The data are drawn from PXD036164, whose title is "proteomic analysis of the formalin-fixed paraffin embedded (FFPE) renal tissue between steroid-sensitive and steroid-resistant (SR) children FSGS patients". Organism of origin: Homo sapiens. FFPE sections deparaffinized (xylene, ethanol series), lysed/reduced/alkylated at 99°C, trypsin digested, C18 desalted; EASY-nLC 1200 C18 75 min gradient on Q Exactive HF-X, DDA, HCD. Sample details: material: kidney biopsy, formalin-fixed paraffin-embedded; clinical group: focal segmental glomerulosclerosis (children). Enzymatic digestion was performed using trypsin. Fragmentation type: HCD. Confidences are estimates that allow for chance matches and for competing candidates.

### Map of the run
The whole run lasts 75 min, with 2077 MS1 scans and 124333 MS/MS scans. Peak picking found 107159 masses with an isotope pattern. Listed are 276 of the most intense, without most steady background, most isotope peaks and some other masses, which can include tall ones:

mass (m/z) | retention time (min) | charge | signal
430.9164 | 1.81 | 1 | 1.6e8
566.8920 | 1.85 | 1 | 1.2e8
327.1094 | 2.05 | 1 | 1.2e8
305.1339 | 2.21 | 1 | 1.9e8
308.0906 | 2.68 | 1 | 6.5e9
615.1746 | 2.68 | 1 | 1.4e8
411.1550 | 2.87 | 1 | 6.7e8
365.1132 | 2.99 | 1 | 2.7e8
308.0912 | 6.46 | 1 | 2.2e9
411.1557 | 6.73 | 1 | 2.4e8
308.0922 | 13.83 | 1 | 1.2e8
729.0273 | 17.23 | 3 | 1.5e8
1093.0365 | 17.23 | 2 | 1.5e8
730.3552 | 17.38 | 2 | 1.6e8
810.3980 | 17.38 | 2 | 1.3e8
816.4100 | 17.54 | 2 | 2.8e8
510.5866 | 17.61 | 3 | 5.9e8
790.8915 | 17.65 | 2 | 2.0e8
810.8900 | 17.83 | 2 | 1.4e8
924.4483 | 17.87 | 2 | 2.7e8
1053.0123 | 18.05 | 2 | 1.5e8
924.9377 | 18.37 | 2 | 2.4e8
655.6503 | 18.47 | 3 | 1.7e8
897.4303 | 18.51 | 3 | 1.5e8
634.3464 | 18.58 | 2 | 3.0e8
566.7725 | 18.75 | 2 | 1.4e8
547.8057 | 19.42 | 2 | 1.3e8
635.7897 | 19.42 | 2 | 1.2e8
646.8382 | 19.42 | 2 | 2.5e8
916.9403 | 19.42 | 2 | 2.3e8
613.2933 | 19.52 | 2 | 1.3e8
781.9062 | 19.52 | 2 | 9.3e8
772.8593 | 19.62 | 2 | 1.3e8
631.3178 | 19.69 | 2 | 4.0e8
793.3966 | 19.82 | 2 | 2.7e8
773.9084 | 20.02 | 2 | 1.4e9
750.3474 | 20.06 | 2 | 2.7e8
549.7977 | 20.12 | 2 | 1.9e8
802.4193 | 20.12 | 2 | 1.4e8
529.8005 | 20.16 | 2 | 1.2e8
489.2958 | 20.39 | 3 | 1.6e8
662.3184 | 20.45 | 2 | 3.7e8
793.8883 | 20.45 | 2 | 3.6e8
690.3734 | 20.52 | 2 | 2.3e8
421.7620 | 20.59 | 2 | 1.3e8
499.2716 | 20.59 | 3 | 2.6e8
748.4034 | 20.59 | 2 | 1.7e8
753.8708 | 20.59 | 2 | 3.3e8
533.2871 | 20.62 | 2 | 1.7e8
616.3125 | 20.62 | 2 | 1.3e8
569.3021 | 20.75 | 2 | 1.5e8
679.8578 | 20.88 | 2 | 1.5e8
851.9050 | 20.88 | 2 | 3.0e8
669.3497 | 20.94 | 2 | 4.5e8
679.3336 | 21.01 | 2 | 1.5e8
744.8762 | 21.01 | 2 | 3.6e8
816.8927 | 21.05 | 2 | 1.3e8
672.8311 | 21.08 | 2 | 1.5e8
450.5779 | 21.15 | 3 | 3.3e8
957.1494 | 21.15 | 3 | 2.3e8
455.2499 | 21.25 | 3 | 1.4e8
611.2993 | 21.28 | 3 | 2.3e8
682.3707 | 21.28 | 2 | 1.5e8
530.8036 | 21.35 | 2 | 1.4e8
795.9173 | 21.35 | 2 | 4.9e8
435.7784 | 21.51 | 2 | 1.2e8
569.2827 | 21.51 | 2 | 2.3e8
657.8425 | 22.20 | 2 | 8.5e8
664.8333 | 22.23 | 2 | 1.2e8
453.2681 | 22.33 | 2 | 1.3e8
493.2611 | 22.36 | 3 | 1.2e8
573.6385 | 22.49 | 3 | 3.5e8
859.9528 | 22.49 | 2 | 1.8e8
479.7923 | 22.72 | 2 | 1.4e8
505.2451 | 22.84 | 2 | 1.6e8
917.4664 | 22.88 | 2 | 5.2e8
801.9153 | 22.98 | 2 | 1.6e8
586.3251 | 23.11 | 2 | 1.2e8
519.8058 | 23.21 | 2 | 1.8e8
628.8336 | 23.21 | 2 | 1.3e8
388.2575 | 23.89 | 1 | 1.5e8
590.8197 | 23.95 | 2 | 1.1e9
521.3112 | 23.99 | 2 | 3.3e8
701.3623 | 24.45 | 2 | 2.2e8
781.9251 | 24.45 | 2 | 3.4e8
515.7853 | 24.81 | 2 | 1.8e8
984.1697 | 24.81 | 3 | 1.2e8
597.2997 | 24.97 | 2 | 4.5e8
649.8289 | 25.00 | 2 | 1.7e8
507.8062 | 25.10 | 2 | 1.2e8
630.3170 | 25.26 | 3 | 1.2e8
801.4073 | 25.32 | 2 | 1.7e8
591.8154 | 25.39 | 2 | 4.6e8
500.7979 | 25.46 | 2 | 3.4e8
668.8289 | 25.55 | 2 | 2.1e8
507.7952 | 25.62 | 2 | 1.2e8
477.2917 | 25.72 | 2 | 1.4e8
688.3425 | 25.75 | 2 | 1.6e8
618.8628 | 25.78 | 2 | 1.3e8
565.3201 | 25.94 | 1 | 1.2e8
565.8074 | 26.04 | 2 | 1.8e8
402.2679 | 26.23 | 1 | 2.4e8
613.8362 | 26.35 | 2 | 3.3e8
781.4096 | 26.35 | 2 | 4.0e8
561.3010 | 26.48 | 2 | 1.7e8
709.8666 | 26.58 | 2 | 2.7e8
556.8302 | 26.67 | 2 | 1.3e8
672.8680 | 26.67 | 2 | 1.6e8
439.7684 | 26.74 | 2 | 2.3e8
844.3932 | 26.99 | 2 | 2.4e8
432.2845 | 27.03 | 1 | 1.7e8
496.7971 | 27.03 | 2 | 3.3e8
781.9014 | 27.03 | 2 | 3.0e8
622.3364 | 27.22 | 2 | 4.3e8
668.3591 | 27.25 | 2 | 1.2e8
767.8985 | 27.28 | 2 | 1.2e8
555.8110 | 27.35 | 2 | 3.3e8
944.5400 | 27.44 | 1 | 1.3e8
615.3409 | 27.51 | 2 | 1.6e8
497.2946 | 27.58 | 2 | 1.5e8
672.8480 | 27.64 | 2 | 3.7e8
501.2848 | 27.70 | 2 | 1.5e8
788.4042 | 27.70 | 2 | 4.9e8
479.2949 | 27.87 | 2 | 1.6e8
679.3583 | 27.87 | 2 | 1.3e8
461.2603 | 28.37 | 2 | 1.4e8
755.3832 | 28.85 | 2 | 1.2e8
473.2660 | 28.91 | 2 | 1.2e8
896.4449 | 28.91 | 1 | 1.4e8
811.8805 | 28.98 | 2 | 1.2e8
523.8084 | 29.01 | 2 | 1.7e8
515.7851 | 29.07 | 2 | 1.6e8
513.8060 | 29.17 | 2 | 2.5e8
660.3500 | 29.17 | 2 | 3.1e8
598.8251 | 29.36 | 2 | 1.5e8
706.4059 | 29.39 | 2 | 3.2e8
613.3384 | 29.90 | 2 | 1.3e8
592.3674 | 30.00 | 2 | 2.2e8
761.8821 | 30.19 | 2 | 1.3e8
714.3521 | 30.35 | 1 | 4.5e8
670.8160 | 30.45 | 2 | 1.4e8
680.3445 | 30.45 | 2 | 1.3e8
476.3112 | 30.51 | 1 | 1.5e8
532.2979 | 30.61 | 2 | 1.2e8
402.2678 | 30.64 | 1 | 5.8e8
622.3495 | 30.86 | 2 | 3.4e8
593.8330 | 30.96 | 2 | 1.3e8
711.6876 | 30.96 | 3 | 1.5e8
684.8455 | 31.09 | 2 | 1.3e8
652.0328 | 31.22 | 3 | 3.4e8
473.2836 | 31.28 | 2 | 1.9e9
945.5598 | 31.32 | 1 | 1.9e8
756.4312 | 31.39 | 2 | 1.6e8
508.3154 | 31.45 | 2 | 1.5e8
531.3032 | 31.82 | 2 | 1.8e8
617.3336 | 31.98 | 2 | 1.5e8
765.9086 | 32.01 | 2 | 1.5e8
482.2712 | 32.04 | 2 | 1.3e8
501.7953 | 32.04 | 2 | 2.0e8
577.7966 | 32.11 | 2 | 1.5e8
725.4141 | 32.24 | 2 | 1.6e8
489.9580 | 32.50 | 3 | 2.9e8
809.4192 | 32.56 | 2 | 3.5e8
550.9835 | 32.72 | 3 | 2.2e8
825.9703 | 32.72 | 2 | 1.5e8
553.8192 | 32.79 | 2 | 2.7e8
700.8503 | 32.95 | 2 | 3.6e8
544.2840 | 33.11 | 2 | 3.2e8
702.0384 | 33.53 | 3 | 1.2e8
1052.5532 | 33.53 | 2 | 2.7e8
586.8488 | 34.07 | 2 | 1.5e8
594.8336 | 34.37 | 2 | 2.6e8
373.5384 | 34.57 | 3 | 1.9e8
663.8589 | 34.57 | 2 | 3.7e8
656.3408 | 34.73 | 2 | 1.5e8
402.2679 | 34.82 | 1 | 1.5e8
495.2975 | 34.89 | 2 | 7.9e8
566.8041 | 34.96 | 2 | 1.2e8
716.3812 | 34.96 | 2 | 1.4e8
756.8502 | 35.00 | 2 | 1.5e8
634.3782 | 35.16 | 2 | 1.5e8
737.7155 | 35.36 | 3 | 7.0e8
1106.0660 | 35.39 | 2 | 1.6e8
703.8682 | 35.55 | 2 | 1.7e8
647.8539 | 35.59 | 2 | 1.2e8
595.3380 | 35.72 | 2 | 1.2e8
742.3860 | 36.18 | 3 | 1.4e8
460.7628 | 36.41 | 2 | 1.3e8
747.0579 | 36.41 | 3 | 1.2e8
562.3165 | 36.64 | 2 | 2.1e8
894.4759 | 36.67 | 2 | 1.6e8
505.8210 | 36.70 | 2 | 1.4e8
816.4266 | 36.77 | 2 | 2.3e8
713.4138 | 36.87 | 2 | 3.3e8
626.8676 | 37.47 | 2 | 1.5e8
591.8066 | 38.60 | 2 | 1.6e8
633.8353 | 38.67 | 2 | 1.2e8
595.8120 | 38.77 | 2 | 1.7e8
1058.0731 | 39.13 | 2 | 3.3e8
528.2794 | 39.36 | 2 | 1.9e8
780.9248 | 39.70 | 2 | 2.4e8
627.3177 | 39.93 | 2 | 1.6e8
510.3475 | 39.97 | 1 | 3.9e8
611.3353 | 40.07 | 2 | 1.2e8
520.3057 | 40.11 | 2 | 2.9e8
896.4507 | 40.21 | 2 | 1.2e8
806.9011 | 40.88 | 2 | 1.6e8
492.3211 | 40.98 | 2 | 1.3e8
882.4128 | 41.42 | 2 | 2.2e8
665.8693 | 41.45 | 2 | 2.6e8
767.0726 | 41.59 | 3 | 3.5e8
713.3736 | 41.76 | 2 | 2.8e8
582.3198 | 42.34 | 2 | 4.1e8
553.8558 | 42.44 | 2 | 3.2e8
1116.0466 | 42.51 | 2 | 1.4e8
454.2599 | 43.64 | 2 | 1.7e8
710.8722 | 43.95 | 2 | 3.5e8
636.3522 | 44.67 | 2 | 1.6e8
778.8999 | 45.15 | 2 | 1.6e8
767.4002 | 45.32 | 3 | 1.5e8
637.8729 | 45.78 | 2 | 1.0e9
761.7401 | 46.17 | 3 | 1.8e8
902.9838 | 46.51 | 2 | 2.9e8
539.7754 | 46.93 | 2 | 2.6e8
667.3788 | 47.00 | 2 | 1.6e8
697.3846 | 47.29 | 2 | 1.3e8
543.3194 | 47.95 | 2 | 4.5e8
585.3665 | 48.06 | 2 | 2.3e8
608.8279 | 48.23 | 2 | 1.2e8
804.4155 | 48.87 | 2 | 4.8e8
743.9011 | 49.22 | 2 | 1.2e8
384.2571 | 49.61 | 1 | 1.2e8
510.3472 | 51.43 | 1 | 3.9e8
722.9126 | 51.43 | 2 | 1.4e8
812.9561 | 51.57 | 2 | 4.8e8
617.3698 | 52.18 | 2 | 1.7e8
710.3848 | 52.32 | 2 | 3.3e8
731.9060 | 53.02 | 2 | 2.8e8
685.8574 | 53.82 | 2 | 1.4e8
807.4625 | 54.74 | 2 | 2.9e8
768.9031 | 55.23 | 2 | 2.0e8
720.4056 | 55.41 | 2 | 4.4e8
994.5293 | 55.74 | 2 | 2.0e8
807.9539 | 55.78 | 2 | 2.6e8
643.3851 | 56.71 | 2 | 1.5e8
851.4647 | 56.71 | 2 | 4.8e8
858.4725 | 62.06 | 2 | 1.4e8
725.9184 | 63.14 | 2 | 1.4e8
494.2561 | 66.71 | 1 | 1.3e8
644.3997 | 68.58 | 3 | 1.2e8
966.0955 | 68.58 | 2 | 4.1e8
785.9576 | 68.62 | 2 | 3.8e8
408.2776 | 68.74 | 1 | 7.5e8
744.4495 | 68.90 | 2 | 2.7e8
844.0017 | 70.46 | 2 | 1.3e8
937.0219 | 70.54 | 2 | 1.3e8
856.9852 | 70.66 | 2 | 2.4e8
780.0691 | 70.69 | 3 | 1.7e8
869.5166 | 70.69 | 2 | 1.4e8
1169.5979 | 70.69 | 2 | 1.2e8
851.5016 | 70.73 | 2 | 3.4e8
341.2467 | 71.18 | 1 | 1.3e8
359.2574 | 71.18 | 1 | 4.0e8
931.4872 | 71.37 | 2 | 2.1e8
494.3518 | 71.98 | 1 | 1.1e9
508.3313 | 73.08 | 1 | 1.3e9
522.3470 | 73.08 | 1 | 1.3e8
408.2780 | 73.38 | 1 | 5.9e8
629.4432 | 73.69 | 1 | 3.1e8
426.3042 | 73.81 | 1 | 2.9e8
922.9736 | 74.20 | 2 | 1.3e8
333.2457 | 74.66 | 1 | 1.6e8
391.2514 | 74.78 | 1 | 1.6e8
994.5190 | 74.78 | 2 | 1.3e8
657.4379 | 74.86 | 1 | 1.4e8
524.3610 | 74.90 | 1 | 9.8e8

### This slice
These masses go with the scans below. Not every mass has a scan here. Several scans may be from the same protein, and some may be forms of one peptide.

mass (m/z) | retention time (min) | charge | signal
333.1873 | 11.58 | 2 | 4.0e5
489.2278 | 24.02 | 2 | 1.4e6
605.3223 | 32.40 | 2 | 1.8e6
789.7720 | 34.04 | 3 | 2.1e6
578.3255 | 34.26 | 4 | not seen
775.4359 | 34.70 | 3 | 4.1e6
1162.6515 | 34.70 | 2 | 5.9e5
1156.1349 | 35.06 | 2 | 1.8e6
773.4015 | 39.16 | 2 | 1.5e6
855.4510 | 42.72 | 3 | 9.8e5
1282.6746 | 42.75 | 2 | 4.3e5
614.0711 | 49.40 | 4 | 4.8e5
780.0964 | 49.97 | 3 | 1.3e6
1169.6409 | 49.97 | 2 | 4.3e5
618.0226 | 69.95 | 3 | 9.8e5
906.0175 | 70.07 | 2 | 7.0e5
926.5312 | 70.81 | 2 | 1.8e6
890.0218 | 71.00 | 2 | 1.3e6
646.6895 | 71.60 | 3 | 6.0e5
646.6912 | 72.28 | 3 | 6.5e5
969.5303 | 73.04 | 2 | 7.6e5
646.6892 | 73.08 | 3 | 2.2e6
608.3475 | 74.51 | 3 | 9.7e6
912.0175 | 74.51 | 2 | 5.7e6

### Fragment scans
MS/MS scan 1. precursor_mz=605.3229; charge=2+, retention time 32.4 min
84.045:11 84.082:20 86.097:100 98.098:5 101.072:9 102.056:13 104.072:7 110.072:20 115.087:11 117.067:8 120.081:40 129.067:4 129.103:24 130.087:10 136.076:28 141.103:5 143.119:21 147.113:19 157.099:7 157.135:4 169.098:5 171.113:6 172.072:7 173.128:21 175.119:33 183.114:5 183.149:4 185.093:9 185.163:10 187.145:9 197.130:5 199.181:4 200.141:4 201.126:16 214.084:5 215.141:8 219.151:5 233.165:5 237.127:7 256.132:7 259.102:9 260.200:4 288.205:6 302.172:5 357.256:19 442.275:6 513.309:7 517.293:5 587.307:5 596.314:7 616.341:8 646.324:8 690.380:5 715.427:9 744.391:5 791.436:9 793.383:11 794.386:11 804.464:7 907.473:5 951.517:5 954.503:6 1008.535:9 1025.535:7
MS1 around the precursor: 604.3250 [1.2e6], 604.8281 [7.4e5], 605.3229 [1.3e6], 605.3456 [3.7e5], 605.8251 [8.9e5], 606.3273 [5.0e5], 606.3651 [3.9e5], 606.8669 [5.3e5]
Potential peptides: {"SPAYTLVW(ox)TR": "low, 55%"}
Marked peaks: 86.10 immonium L/I | 136.08 immonium Y | 157.10 a2 | 175.12 y1 | 185.09 b2 | 256.13 b3 | 596.31 p-H2O++ | 690.38 y5 | 791.44 y6 | 954.50 y7 | 1008.54 y8-NH3 | 1025.54 y8

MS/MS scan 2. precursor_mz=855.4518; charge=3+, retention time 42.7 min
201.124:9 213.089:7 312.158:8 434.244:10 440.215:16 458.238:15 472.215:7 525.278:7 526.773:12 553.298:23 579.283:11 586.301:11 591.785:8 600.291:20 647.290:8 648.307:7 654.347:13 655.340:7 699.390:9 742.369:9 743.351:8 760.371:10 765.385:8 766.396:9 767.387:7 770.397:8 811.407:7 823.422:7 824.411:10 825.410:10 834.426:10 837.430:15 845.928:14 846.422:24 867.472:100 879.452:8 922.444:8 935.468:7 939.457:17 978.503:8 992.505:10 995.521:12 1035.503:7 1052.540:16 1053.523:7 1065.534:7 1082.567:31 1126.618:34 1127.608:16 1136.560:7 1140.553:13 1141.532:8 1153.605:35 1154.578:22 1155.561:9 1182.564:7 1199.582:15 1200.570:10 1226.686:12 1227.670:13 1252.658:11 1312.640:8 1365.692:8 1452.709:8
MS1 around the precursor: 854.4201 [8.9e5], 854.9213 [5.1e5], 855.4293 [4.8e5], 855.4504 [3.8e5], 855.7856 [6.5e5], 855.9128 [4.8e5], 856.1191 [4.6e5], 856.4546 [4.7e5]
Potential peptides: {"PDVQITGNNIM(ox)LVASQPALQGPER": "very high, 99%"}
Marked peaks: 213.09 b2 | 312.16 b3 | 434.24 y8++ | 440.22 b4 | 458.24 y4 | 553.30 b5 | 586.30 y5 | 654.35 b6 | 699.39 y6 | 825.41 b8 | 867.47 y8 | 922.44 b9-NH3 | 939.46 b9 | 978.50 y9-NH3 | 995.52 y9 | 1035.50 b10-NH3 | 1052.54 b10 | 1065.53 y10-NH3 | 1082.57 y10 | 1136.56 y11-NH3 | 1153.61 y11 | 1182.56 b11-NH3 | 1199.58 b11 | 1252.66 y12 | 1312.64 b12

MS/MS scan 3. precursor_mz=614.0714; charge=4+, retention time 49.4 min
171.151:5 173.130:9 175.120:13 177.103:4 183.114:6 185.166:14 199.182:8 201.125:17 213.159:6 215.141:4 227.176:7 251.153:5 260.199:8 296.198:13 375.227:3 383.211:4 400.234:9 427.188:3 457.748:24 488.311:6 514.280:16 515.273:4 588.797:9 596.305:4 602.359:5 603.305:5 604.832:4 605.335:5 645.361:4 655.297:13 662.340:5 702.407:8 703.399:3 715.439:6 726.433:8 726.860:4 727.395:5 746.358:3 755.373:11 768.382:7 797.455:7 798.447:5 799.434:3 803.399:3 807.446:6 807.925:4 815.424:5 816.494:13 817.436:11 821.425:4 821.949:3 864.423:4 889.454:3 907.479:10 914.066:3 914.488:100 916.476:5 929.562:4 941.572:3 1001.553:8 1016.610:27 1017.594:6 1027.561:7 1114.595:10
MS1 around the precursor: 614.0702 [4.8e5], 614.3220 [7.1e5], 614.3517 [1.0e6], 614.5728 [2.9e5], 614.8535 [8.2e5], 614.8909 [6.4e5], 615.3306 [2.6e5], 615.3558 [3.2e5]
Potential peptides: {"HLISTHFAPGDFQ(deam)GFALVNPQR": "very high, 98%"}
Marked peaks: 175.12 y1 | 251.15 b2 | 383.21 y3-NH3 | 400.23 y3 | 514.28 y4 | 588.80 b11++ | 596.31 y5-NH3 | 662.34 b12++ | 726.43 y6 | 726.86 b13++ | 746.36 b14-H2O++ | 755.37 b14++ | 797.46 y7 | 864.42 b16++ | 889.45 b8-H2O | 907.48 b8 | 1001.55 y9

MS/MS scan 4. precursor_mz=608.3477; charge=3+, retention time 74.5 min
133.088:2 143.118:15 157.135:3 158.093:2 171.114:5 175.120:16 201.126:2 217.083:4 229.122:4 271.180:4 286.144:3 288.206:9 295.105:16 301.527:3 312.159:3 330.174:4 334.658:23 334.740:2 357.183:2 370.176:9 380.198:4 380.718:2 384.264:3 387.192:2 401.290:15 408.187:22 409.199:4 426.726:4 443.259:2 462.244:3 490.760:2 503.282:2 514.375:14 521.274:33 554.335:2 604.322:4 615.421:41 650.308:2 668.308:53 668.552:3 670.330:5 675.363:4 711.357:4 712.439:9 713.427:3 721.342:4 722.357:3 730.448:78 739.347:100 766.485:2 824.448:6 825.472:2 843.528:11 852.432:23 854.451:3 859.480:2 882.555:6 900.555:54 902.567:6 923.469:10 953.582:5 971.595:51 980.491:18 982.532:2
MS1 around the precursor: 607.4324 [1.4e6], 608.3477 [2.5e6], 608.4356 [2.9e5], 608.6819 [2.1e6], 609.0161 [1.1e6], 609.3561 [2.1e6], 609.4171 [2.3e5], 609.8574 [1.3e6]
Potential peptides: {"(fo)-EHLLM(ox)ALAGIDTLLIR": "high, 90%"}
Marked peaks: 143.12 internal GI-CO | 158.09 y1-NH3 | 171.11 internal GI | 175.12 y1 | 217.08 internal DT | 271.18 y2-NH3 | 288.21 y2 | 295.11 b2 | 334.66 b5++ | 370.18 b6++ | 380.20 a3 | 384.26 y3-NH3 | 387.19 internal GIDT | 401.29 y3 | 408.19 b3 | 462.24 b8++ | 514.38 y4 | 521.27 b4 | 615.42 y5 | 668.31 b5 | 711.36 a6 | 712.44 y6-H2O | 713.43 y6-NH3 | 721.34 b6-H2O | 730.45 y6 | 739.35 b6 | 843.53 y7 | 852.43 b7 | 882.56 y8-H2O | 900.56 y8 | 923.47 b8 | 953.58 y9-H2O | 971.60 y9 | 980.49 b9

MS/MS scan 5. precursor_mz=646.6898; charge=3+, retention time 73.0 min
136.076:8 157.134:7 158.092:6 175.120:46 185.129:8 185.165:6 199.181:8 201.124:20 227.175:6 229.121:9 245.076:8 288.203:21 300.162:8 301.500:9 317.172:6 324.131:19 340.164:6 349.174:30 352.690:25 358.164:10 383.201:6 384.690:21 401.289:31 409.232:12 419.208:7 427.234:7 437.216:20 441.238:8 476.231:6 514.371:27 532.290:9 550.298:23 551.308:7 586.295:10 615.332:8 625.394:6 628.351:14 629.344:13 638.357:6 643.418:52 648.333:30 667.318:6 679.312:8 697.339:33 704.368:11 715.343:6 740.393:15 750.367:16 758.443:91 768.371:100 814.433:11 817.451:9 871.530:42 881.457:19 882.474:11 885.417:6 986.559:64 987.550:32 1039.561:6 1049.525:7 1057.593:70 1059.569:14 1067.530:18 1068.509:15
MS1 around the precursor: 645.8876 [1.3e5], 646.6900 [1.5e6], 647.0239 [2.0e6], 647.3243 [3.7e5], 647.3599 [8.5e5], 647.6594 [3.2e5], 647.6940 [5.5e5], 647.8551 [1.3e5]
Potential peptides: {"EH(cam)LLM(ox)ALADLDELLIR": "low, 50%", "(cam)-EHLLM(ox)ALADLDELLIR": "very low, 15%", "E(cam)HLLM(ox)ALADLDELLIR": "very low, 10%"}
Marked peaks for the first candidate: 157.13 internal AL-CO | 158.09 y1-NH3 | 175.12 y1 | 185.13 internal AL | 199.18 internal LL-CO | 201.12 internal DL-CO | 227.18 internal LL | 229.12 internal DL | 245.08 internal DE | 288.20 y2 | 324.13 b2 | 340.16 b5-H2O++ | 349.17 b5++ | 358.16 internal LDE | 384.69 b6++ | 401.29 y3 | 419.21 b3-H2O | 437.22 b3 | 441.24 b7++ | 514.37 y4 | 532.29 b4-H2O | 550.30 b4 | 643.42 y5 | 697.34 b5 | 750.37 b6-H2O | 758.44 y6 | 768.37 b6 | 871.53 y7 | 881.46 b7 | 882.47 b15++ | 986.56 y8 | 1049.53 b9-H2O | 1057.59 y9 | 1067.53 b9

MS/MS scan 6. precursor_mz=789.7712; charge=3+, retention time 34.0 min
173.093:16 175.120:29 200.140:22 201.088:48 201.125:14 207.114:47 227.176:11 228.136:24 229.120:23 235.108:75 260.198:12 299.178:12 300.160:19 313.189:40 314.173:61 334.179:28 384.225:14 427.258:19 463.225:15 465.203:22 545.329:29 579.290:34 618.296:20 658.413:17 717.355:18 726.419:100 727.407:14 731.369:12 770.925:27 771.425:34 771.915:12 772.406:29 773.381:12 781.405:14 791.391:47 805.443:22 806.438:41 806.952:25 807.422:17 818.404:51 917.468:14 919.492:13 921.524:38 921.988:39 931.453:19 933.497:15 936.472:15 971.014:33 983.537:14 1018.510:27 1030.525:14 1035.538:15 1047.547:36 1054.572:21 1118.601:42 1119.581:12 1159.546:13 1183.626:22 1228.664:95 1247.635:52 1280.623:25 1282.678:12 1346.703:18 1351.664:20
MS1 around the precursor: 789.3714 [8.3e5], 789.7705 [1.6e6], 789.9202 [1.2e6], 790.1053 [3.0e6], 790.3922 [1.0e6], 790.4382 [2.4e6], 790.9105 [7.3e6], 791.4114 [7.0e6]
Potential peptides: {"AELLVTEAPSKPITVTVE(cam)EQR": "very low, 35%", "AELLVTEAPSKPITVTVEE(cam)QR": "very low, 35%"}
Marked peaks for the first candidate: 173.09 a2 | 175.12 y1 | 201.09 b2 | 313.19 internal PSK | 314.17 b3 | 384.23 internal APSK | 427.26 b4 | 618.30 y4 | 717.36 y5 | 770.93 y13++ | 771.43 y13++ isotope | 806.44 y14++ | 818.40 y6 | 917.47 y7 | 971.01 y17++ | 1018.51 y8 | 1228.66 y10

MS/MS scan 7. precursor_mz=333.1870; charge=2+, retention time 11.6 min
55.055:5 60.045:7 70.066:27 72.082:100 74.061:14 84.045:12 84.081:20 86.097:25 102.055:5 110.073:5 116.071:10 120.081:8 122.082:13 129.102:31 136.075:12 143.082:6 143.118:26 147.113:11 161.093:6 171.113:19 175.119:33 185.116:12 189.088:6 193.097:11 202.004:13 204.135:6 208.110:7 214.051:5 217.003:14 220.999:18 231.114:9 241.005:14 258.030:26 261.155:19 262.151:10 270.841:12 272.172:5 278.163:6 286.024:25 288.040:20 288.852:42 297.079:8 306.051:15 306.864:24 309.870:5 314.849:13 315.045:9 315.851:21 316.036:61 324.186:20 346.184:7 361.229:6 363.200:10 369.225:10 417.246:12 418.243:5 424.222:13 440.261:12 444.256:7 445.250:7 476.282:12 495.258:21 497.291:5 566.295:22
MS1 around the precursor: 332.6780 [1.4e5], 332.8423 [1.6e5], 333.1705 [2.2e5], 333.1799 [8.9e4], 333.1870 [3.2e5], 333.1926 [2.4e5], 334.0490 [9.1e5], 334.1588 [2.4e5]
Potential peptides: {"VAAYGGK": "very high, 99%"}
Marked peaks: 72.08 immonium V | 84.08 immonium K-NH3 | 129.10 y1-H2O | 136.08 immonium Y | 143.12 a2 | 147.11 y1 | 171.11 b2 | 204.14 y2 | 261.16 y3 | 424.22 y4 | 495.26 y5 | 566.30 y6

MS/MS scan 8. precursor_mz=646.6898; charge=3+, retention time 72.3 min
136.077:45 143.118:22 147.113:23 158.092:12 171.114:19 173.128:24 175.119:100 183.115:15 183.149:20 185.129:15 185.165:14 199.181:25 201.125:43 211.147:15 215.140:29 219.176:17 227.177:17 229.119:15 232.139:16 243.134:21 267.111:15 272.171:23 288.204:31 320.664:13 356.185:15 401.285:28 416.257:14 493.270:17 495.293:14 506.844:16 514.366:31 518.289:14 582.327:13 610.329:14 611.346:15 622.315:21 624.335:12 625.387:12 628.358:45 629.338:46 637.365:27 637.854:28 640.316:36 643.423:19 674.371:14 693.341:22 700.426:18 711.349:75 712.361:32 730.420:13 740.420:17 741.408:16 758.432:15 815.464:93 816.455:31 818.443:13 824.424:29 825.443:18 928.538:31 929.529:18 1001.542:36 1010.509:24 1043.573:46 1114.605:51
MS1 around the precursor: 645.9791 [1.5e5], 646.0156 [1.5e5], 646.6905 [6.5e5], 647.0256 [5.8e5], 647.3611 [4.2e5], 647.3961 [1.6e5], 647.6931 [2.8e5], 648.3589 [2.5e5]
Potential peptides: {"EHLLM(ox)ALADLDE(cam)LLIR": "low, 40%", "EHLLM(ox)ALADLD(cam)ELLIR": "very low, 30%"}
Marked peaks for the first candidate: 158.09 y1-NH3 | 175.12 y1 | 185.13 internal AL | 199.18 internal LL-CO | 201.13 internal DL-CO | 227.18 internal LL | 229.12 internal DL | 267.11 b2 | 288.20 y2 | 320.66 b5++ | 401.29 y3 | 493.27 b4 | 514.37 y4 | 640.32 b5 | 693.34 b6-H2O | 700.43 y5 | 711.35 b6 | 815.46 y6 | 824.42 b7 | 928.54 y7 | 1010.51 b9 | 1043.57 y8 | 1114.61 y9

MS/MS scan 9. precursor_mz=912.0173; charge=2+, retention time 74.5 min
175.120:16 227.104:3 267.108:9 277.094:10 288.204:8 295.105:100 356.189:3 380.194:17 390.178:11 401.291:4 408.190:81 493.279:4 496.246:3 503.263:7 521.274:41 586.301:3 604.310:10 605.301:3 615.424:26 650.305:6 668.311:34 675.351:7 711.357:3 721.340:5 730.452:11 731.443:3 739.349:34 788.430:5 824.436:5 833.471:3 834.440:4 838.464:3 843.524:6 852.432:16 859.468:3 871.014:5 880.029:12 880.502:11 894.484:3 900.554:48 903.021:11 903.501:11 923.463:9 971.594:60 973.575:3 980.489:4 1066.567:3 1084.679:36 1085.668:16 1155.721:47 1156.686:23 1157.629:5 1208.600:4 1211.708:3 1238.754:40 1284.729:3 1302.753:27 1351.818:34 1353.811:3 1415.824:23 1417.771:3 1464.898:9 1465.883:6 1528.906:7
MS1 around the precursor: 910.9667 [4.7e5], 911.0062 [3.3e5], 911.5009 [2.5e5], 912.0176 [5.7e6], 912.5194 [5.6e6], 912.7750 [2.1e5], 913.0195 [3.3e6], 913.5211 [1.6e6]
Same neutral mass as scan 4, in a different charge state and at about the same time. Shared peaks include scan 4's y1, y2, y3, y5, y6, y7, y8 and y9.
Potential peptides: {"(fo)-EHLLM(ox)ALAGIDTLLIR": "high, 90%"}
Marked peaks: 175.12 y1 | 267.11 a2 | 277.09 b2-H2O | 288.20 y2 | 295.11 b2 | 380.19 a3 | 390.18 b3-H2O | 401.29 y3 | 408.19 b3 | 493.28 a4 | 503.26 b4-H2O | 521.27 b4 | 604.31 b5-CH4SO | 615.42 y5 | 650.31 b5-H2O | 668.31 b5 | 675.35 b6-CH4SO | 711.36 a6 | 721.34 b6-H2O | 730.45 y6 | 739.35 b6 | 788.43 b7-CH4SO | 824.44 a7 | 843.52 y7 | 852.43 b7 | 859.47 b8-CH4SO | 900.55 y8 | 903.50 p-NH3++ | 923.46 b8 | 971.59 y9 | 980.49 b9 | 1084.68 y10 | 1155.72 y11 | 1208.60 b11 | 1238.75 y12-CH4SO | 1284.73 y12-H2O | 1302.75 y12 | 1415.82 y13 | 1528.91 y14

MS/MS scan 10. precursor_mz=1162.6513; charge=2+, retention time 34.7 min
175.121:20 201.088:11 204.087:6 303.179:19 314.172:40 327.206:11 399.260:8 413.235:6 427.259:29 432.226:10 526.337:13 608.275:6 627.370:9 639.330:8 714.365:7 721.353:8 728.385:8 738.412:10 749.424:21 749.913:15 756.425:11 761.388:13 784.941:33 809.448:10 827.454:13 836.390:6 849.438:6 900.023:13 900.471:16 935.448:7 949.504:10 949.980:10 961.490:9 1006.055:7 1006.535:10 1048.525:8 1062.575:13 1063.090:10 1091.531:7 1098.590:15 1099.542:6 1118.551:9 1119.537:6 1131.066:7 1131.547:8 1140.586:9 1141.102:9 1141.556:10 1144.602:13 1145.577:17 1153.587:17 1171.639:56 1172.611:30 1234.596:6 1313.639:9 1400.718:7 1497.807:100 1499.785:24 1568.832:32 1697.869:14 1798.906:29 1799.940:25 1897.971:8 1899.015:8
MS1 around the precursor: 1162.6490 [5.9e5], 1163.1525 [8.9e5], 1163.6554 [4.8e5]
Potential peptides: {"AELLVTEAPSK(me)PITVTVEEQR": "high, 85%"}
Marked peaks: 175.12 y1 | 201.09 b2 | 303.18 y2 | 314.17 b3 | 327.21 internal PSK(me) | 399.26 a4 | 427.26 b4 | 432.23 y3 | 627.37 b6 | 738.41 b7-H2O | 749.42 y13++ | 756.43 b7 | 761.39 y6 | 784.94 y14++ | 809.45 b8-H2O | 827.45 b8 | 949.50 y17++ | 961.49 y8 | 1006.06 y18++ | 1171.64 y10 | 1497.81 y13

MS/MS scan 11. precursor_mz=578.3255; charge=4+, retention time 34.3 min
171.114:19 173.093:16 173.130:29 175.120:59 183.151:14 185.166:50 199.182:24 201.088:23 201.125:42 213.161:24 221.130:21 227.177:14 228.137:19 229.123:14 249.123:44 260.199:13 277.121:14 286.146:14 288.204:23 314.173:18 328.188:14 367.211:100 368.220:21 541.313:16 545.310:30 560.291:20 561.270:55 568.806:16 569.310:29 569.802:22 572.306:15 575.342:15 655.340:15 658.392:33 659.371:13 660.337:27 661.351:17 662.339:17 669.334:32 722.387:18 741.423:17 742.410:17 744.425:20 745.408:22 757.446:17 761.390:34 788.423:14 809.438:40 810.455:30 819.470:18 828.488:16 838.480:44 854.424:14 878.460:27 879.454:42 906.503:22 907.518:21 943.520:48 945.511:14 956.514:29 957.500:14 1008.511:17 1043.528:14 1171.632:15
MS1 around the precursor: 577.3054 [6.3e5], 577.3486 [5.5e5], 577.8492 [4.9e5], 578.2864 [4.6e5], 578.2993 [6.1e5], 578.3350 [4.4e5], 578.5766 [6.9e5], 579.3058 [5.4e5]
Against scan 10, this peptide measures about 14.02 Da lighter. The peaks in common include scan 10's b2, b3, y1, y6 and y10. Moved by the same mass, divided by the ion's charge: that scan's y13++ to 742.41.
Potential peptides: {"AELLVTEAPSKPITVTVEEQR": "high, 90%"}
Marked peaks: 173.09 a2 | 175.12 y1 | 201.09 b2 | 286.15 y2-NH3 | 314.17 b3 | 561.27 y4 | 660.34 y5 | 742.41 y13++ | 761.39 y6 | 809.44 b8-H2O | 906.50 b9-H2O | 1171.63 y10

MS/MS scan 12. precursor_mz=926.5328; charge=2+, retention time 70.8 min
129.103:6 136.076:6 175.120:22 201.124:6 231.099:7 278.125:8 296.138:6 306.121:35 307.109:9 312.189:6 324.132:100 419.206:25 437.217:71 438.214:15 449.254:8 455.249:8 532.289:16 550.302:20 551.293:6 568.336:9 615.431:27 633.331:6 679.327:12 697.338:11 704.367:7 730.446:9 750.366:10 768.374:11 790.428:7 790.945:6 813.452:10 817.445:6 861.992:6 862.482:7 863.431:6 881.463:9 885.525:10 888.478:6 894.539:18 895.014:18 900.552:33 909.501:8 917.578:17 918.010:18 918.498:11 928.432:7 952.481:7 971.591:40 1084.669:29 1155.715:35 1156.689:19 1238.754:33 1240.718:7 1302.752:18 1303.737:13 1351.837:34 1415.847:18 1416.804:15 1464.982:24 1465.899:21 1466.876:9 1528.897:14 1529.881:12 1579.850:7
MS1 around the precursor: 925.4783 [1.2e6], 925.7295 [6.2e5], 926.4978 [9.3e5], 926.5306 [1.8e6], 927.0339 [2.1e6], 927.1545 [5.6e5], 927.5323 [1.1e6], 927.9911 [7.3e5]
Potential peptides: {"(cam)-EHLLM(ox)ALAGIDTLLIR": "low, 40%", "EH(cam)LLM(ox)ALAGIDTLLIR": "very low, 30%"}
Marked peaks for the first candidate: 175.12 y1 | 296.14 a2 | 306.12 b2-H2O | 324.13 b2 | 419.21 b3-H2O | 437.22 b3 | 532.29 b4-H2O | 550.30 b4 | 679.33 b5-H2O | 697.34 b5 | 730.45 y6 | 750.37 b6-H2O | 768.37 b6 | 881.46 b7 | 900.55 y8 | 918.01 p-NH3++ | 971.59 y9 | 1084.67 y10 | 1155.72 y11 | 1238.75 y12-CH4SO | 1302.75 y12 | 1351.84 y13-CH4SO | 1415.85 y13

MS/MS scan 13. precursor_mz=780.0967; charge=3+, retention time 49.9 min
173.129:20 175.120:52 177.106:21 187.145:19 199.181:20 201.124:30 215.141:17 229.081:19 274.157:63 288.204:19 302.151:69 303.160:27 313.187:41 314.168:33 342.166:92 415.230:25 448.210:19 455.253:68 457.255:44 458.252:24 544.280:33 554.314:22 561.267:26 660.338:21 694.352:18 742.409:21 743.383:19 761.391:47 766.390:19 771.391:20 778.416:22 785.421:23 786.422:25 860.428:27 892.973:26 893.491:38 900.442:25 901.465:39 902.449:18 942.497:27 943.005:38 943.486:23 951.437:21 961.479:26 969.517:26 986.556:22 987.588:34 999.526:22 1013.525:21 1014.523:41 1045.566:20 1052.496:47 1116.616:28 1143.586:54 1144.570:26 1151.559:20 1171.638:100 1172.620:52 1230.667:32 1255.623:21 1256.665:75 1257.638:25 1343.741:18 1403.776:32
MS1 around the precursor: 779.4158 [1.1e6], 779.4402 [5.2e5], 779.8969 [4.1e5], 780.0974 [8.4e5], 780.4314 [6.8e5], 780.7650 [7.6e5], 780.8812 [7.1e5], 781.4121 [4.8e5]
Against scan 11, the neutral mass is about 28.00 Da heavier. The peaks in common include scan 11's y1, y4, y5, y6, y10 and y13++. Moved by the same mass: scan 11's b2 to 229.08, b3 to 342.17.
Potential peptides: {"(fo)-AELLVTEAPSKPITVTVEEQR": "high, 85%"}
Marked peaks: 175.12 y1 | 229.08 b2 | 313.19 internal PSK | 314.17 a3 | 342.17 b3 | 455.25 b4 | 554.31 b5 | 561.27 y4 | 660.34 y5 | 742.41 y13++ | 761.39 y6 | 766.39 b7-H2O | 892.97 y16++ | 942.50 y17++ | 943.01 y17++ isotope | 943.49 y8-H2O | 961.48 y8 | 1171.64 y10

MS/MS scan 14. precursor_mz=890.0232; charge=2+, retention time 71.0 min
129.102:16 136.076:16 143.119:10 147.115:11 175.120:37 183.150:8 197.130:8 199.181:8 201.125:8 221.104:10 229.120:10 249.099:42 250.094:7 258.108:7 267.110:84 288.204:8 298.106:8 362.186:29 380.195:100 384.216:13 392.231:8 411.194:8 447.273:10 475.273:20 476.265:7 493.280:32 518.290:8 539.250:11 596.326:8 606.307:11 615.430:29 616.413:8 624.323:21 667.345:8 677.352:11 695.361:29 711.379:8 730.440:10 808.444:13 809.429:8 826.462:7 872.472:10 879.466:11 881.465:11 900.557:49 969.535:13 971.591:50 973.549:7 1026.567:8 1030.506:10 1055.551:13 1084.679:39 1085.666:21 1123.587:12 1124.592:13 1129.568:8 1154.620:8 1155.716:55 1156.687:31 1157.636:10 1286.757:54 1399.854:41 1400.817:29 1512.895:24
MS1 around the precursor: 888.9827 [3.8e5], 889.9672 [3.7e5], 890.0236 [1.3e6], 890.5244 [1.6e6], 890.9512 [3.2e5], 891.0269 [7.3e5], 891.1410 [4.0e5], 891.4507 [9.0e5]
Relative to scan 9, this peptide measures about 43.99 Da lighter. Recurring here: that scan's y1, y2, y8, y9, y10 and y11. Moved by the same mass: scan 9's b5 to 624.32, b6 to 695.36, b7 to 808.44.
Potential peptides: {"EHLLMALAGIDTLLIR": "very high, 99%"}
Marked peaks: 175.12 y1 | 201.13 internal ID-CO | 229.12 internal ID | 249.10 b2-H2O | 267.11 b2 | 288.20 y2 | 362.19 b3-H2O | 380.20 b3 | 475.27 b4-H2O | 493.28 b4 | 596.33 a5 | 606.31 b5-H2O | 624.32 b5 | 677.35 b6-H2O | 695.36 b6 | 808.44 b7 | 900.56 y8 | 971.59 y9 | 1084.68 y10 | 1155.72 y11 | 1286.76 y12 | 1399.85 y13

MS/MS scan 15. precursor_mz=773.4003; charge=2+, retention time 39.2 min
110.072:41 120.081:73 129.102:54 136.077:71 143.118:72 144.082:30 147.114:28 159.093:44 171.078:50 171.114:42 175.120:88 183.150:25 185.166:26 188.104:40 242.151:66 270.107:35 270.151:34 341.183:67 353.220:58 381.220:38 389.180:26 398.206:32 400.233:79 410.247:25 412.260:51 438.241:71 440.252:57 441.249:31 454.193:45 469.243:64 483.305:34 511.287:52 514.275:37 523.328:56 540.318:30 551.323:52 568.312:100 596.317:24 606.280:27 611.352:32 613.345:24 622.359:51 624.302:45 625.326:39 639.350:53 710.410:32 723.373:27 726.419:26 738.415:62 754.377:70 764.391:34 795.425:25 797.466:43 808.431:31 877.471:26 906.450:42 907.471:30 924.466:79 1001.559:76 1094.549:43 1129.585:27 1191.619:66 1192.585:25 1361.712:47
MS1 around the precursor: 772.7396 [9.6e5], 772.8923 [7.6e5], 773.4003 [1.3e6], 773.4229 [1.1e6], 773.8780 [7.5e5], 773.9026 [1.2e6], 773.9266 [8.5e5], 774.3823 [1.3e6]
Compared with scan 3, the neutral mass is about 907.47 Da lighter. Recurring here: that scan's y1, y3, y4, y6, y7 and y9.
Potential peptides: {"PGDFQGFALVNPQR": "very high, 99%"}
Marked peaks: 120.08 immonium F | 175.12 y1 | 270.11 b3 | 400.23 y3 | 514.28 y4 | 596.32 y5-NH3 | 613.35 y5 | 726.42 y6 | 764.39 p-H2O++ | 797.47 y7 | 1001.56 y9

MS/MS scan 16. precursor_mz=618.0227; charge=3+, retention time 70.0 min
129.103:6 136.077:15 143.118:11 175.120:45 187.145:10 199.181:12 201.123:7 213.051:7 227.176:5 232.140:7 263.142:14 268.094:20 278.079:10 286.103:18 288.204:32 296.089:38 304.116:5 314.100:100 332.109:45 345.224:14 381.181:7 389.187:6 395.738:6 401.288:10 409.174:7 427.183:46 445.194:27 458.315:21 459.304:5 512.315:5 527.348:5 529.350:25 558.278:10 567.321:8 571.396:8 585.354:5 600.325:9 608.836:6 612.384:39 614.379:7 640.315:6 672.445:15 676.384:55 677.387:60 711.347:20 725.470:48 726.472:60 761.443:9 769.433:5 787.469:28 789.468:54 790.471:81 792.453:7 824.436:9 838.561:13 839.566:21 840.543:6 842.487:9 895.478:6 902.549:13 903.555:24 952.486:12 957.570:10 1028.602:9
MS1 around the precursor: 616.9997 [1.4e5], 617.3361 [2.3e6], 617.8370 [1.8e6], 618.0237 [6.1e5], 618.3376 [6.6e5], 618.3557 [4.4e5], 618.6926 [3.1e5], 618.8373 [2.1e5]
Potential peptides: no reliable match

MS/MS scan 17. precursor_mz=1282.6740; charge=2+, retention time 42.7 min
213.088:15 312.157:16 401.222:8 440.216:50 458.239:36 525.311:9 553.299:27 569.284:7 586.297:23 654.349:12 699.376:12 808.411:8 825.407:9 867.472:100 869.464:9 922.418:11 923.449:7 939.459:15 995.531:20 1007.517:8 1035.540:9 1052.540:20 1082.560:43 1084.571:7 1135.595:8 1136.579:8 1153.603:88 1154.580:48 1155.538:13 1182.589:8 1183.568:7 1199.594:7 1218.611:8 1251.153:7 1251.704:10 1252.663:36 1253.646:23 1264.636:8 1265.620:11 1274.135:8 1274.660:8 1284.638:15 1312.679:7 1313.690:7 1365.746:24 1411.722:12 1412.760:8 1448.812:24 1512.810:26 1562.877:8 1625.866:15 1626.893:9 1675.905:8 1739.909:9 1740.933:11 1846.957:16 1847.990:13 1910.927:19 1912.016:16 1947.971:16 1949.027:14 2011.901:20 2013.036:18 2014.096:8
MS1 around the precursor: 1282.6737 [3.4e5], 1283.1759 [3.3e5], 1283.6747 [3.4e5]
The same neutral mass as scan 2, at another charge and at about the same time. Shared peaks include that scan's y4, y5, y6, y8, y9, y10, y11 and y12.
Potential peptides: {"PDVQITGNNIM(ox)LVASQPALQGPER": "very high, 99%"}
Marked peaks: 213.09 b2 | 312.16 b3 | 401.22 y3 | 440.22 b4 | 458.24 y4 | 553.30 b5 | 586.30 y5 | 654.35 b6 | 699.38 y6 | 825.41 b8 | 867.47 y8 | 922.42 b9-NH3 | 939.46 b9 | 995.53 y9 | 1052.54 b10 | 1082.56 y10 | 1135.60 y11-H2O | 1136.58 y11-NH3 | 1153.60 y11 | 1199.59 b11 | 1252.66 y12 | 1274.14 p-NH3++ | 1312.68 b12 | 1313.69 b12 isotope | 1365.75 y13 | 1411.72 b13 | 1512.81 y14 | 1625.87 y15 | 1739.91 y16

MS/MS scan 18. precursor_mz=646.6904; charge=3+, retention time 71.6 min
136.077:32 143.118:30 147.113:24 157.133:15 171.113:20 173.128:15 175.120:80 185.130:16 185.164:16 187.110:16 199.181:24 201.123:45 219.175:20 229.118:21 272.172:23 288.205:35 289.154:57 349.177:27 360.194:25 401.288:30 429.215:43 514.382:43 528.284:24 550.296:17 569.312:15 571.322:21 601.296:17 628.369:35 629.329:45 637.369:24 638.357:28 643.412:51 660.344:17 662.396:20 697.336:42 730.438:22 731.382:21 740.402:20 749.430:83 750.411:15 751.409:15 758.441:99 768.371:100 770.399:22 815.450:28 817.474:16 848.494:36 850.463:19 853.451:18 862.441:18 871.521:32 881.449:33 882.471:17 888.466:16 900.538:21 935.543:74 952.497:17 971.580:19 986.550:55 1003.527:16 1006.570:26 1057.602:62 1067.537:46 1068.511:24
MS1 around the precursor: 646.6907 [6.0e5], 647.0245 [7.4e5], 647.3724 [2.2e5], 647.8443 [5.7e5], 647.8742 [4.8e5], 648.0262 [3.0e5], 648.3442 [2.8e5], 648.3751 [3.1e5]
Potential peptides: {"EH(cam)LLM(ox)ALADLDELLIR": "low, 50%", "E(cam)HLLM(ox)ALADLDELLIR": "very low, 10%", "(cam)-EHLLM(ox)ALADLDELLIR": "very low, 10%"}
Marked peaks for the first candidate: 175.12 y1 | 288.21 y2 | 349.18 b5++ | 401.29 y3 | 550.30 b4 | 643.41 y5 | 697.34 b5 | 751.41 y13++ | 758.44 y6 | 768.37 b6 | 871.52 y7 | 881.45 b7 | 882.47 b15++ | 952.50 b8 | 986.55 y8 | 1003.53 b9-CH4SO | 1057.60 y9 | 1067.54 b9

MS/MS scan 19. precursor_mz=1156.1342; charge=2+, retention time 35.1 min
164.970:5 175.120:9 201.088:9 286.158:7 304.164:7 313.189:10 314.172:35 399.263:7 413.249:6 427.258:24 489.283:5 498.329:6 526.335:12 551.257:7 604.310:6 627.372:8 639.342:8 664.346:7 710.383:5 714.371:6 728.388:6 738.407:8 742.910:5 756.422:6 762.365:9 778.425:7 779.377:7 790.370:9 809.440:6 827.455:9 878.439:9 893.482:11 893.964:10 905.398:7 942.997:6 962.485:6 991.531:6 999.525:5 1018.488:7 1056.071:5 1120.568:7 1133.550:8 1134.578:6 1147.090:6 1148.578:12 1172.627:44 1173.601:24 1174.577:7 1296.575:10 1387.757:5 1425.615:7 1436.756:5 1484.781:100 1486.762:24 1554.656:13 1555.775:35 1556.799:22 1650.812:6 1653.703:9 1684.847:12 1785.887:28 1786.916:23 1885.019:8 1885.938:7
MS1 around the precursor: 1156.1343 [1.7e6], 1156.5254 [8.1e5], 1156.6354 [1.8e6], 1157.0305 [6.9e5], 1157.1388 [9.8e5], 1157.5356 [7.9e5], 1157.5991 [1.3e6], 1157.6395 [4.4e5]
Against scan 11, this peptide measures about 0.98 Da heavier. Shared peaks include scan 11's b2, b3 and y1. Shifted by that mass, divided by the ion's charge: scan 11's y6 to 762.37, y10 to 1172.63, y13++ to 742.91.
Potential peptides: {"AELLVTEAPSKPITVTVEEQ(deam)R": "very high, 98%"}
Marked peaks: 175.12 y1 | 201.09 b2 | 304.16 y2 | 313.19 internal PSK | 314.17 b3 | 399.26 a4 | 427.26 b4 | 627.37 b6 | 738.41 b7-H2O | 742.91 y13++ | 756.42 b7 | 762.37 y6 | 778.43 y14++ | 809.44 b8-H2O | 827.46 b8 | 893.48 y16++ | 943.00 y17++ | 962.49 y8 | 999.53 y18++ | 1056.07 y19++ | 1172.63 y10 | 1387.76 y12 | 1484.78 y13 | 1684.85 y15 | 1885.02 y17

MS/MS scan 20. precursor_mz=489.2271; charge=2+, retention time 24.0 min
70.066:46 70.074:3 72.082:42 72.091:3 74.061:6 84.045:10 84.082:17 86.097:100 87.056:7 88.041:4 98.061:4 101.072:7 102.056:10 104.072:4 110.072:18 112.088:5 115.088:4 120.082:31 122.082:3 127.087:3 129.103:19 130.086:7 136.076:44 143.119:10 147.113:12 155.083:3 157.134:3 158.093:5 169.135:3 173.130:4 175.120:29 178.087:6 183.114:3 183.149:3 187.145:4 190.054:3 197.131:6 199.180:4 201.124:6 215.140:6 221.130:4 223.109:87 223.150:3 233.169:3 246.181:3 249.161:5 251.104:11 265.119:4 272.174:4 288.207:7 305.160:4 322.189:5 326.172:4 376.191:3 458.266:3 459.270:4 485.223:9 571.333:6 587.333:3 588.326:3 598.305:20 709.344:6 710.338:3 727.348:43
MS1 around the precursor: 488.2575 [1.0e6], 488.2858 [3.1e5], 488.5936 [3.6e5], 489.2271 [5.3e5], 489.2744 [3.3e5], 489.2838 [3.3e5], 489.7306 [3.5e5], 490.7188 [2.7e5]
Potential peptides: {"SYEIM(diox)FR": "high, 90%"}
Marked peaks: 84.05 immonium E-H2O | 86.10 immonium L/I | 102.06 immonium E | 112.09 immonium R-NH3 | 120.08 immonium F | 136.08 immonium Y | 158.09 y1-NH3 | 175.12 y1 | 223.11 a2 | 251.10 b2 | 305.16 y2-NH3 | 322.19 y2 | 485.22 y3 | 598.31 y4 | 709.34 y5-H2O | 727.35 y5

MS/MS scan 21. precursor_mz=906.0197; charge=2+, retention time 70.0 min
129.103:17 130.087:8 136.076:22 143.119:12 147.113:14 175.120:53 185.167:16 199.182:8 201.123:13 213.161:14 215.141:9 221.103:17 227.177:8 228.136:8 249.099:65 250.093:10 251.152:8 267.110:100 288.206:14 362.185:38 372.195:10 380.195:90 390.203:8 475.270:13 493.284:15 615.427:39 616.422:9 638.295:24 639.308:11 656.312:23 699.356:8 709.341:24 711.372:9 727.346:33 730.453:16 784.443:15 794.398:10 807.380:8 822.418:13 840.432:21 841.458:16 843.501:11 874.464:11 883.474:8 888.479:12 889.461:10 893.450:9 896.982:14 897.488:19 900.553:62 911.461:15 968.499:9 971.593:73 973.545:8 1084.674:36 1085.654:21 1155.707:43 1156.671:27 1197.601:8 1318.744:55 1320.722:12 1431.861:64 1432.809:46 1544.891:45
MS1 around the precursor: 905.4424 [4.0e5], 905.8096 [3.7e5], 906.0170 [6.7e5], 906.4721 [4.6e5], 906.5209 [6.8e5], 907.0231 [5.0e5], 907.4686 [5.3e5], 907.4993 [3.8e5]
Against scan 14, the neutral mass is about 31.99 Da heavier. The peaks in common include scan 14's b3, b4, y1, y2, y8, y9, y10 and y11. Moved by the same mass: that scan's b5 to 656.31, b6 to 727.35, b7 to 840.43, y12 to 1318.74.
Potential peptides: {"EHLLM(diox)ALAGIDTLLIR": "high, 90%"}
Marked peaks: 175.12 y1 | 199.18 internal LL-CO | 215.14 internal TL | 227.18 internal LL | 249.10 b2-H2O | 251.15 internal HL | 267.11 b2 | 288.21 y2 | 362.19 b3-H2O | 380.20 b3 | 475.27 b4-H2O | 493.28 b4 | 615.43 y5 | 638.30 b5-H2O | 656.31 b5 | 699.36 a6 | 709.34 b6-H2O | 727.35 b6 | 730.45 y6 | 822.42 b7-H2O | 840.43 b7 | 883.47 a8 | 893.45 b8-H2O | 897.49 p-NH3++ | 900.55 y8 | 911.46 b8 | 968.50 b9 | 971.59 y9 | 1084.67 y10 | 1155.71 y11 | 1318.74 y12 | 1544.89 y14

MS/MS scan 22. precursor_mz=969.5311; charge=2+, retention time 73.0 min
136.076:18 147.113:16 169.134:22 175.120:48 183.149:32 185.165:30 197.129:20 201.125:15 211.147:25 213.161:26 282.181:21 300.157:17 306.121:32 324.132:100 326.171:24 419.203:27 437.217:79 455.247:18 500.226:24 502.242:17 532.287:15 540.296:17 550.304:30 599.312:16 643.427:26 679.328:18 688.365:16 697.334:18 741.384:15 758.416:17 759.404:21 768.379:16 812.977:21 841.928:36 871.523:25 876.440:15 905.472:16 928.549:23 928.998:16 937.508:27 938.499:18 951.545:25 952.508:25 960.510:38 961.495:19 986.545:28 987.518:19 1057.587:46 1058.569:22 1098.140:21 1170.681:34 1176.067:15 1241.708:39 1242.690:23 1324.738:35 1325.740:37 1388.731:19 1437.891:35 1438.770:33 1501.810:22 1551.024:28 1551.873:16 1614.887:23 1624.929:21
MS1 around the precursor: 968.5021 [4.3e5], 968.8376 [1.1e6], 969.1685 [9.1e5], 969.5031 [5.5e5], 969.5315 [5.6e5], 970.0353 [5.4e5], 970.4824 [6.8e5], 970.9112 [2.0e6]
Potential peptides: {"EH(cam)LLM(ox)ALADLDELLIR": "very low, 35%", "(cam)-EHLLM(ox)ALADLDELLIR": "very low, 30%", "E(cam)HLLM(ox)ALADLDELLIR": "very low, 10%"}
Marked peaks for the first candidate: 175.12 y1 | 300.16 internal LAD | 306.12 b2-H2O | 324.13 b2 | 419.20 b3-H2O | 437.22 b3 | 532.29 b4-H2O | 550.30 b4 | 679.33 b5-H2O | 697.33 b5 | 768.38 b6 | 871.52 y7 | 952.51 b8 | 960.51 p-H2O++ | 986.55 y8 | 1057.59 y9 | 1170.68 y10 | 1241.71 y11 | 1388.73 y12 | 1501.81 y13 | 1614.89 y14

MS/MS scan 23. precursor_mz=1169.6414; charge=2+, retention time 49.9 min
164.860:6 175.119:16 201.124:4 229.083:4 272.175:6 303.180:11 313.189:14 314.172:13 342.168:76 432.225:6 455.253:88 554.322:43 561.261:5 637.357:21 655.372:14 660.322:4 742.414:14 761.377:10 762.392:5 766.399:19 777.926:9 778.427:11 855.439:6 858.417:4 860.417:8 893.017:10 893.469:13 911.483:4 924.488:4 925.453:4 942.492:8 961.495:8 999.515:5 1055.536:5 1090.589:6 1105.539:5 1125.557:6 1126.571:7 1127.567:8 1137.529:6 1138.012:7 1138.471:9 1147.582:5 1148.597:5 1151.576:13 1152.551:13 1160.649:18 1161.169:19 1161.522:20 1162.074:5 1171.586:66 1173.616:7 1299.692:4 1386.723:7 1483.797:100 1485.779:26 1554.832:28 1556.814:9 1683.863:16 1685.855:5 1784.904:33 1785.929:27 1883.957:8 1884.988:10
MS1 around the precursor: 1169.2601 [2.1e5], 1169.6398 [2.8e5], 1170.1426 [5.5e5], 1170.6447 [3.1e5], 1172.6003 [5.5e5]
Same neutral mass as scan 13, at another charge and at about the same time. Shared peaks include that scan's b4, b5, y1, y4, y6, y8, y13++ and y17++.
Potential peptides: {"(fo)-AELLVTEAPSKPITVTVEEQR": "high, 90%"}
Marked peaks: 175.12 y1 | 201.12 internal VT | 229.08 b2 | 303.18 y2 | 313.19 internal PSK | 314.17 a3 | 342.17 b3 | 432.23 y3 | 455.25 b4 | 554.32 b5 | 561.26 y4 | 637.36 b6-H2O | 655.37 b6 | 660.32 y5 | 742.41 y13++ | 761.38 y6 | 766.40 b7-H2O | 777.93 y14++ | 778.43 y14++ isotope | 855.44 b8 | 942.49 y17++ | 961.50 y8 | 1483.80 y13 | 1554.83 y14 | 1683.86 y15 | 1784.90 y16

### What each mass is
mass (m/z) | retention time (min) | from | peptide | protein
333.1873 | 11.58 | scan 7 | VAAYGGK | HSPG2
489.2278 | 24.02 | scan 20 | SYEIM(diox)FR | HSPG2
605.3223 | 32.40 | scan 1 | SPAYTLVW(ox)TR (uncertain) | HSPG2, if the peptide is right
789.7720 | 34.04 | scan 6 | AELLVTEAPSKPITVTVE(cam)EQR (only a guess) | HSPG2, if the peptide is right
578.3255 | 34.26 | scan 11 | AELLVTEAPSKPITVTVEEQR | HSPG2
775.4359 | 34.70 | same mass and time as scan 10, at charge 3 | AELLVTEAPSK(me)PITVTVEEQR | HSPG2
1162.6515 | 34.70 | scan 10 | AELLVTEAPSK(me)PITVTVEEQR | HSPG2
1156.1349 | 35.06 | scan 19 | AELLVTEAPSKPITVTVEEQ(deam)R | HSPG2
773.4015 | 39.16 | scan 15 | PGDFQGFALVNPQR | HSPG2
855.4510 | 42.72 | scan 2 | PDVQITGNNIM(ox)LVASQPALQGPER | HSPG2
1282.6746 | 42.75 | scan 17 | PDVQITGNNIM(ox)LVASQPALQGPER | HSPG2
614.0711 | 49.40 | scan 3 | HLISTHFAPGDFQ(deam)GFALVNPQR | HSPG2
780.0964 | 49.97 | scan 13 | (fo)-AELLVTEAPSKPITVTVEEQR | HSPG2
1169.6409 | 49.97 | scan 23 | (fo)-AELLVTEAPSKPITVTVEEQR | HSPG2
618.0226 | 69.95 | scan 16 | unlabelled | -
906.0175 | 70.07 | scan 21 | EHLLM(diox)ALAGIDTLLIR | HSPG2
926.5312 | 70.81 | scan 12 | (cam)-EHLLM(ox)ALAGIDTLLIR (only a guess) | HSPG2, if the peptide is right
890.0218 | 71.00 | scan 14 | EHLLMALAGIDTLLIR | HSPG2
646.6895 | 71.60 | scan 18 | EH(cam)LLM(ox)ALADLDELLIR (uncertain) | HSPG2, if the peptide is right
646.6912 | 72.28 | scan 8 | EHLLM(ox)ALADLDE(cam)LLIR (only a guess) | HSPG2, if the peptide is right
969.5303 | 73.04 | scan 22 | EH(cam)LLM(ox)ALADLDELLIR (only a guess) | HSPG2, if the peptide is right
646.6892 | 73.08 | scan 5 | EH(cam)LLM(ox)ALADLDELLIR (only a guess) | HSPG2, if the peptide is right
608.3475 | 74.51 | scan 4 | (fo)-EHLLM(ox)ALAGIDTLLIR | HSPG2
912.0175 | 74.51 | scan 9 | (fo)-EHLLM(ox)ALAGIDTLLIR | HSPG2

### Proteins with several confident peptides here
- Scans 2, 3, 4, 7, 9, 10, 11, 13, 14, 15, 17, 19, 20, 21 and 23: 7 peptides of Basement membrane-specific heparan sulfate proteoglycan core protein (HSPG2, P98160). These scans cover residues 1075-1090, 1342-1363, 1408-1414, 1433-1456, 1458-1464 and 1759-1779 of its 4391 residues. Scans 1, 5, 6, 8, 12, 18 and 22 may belong here too.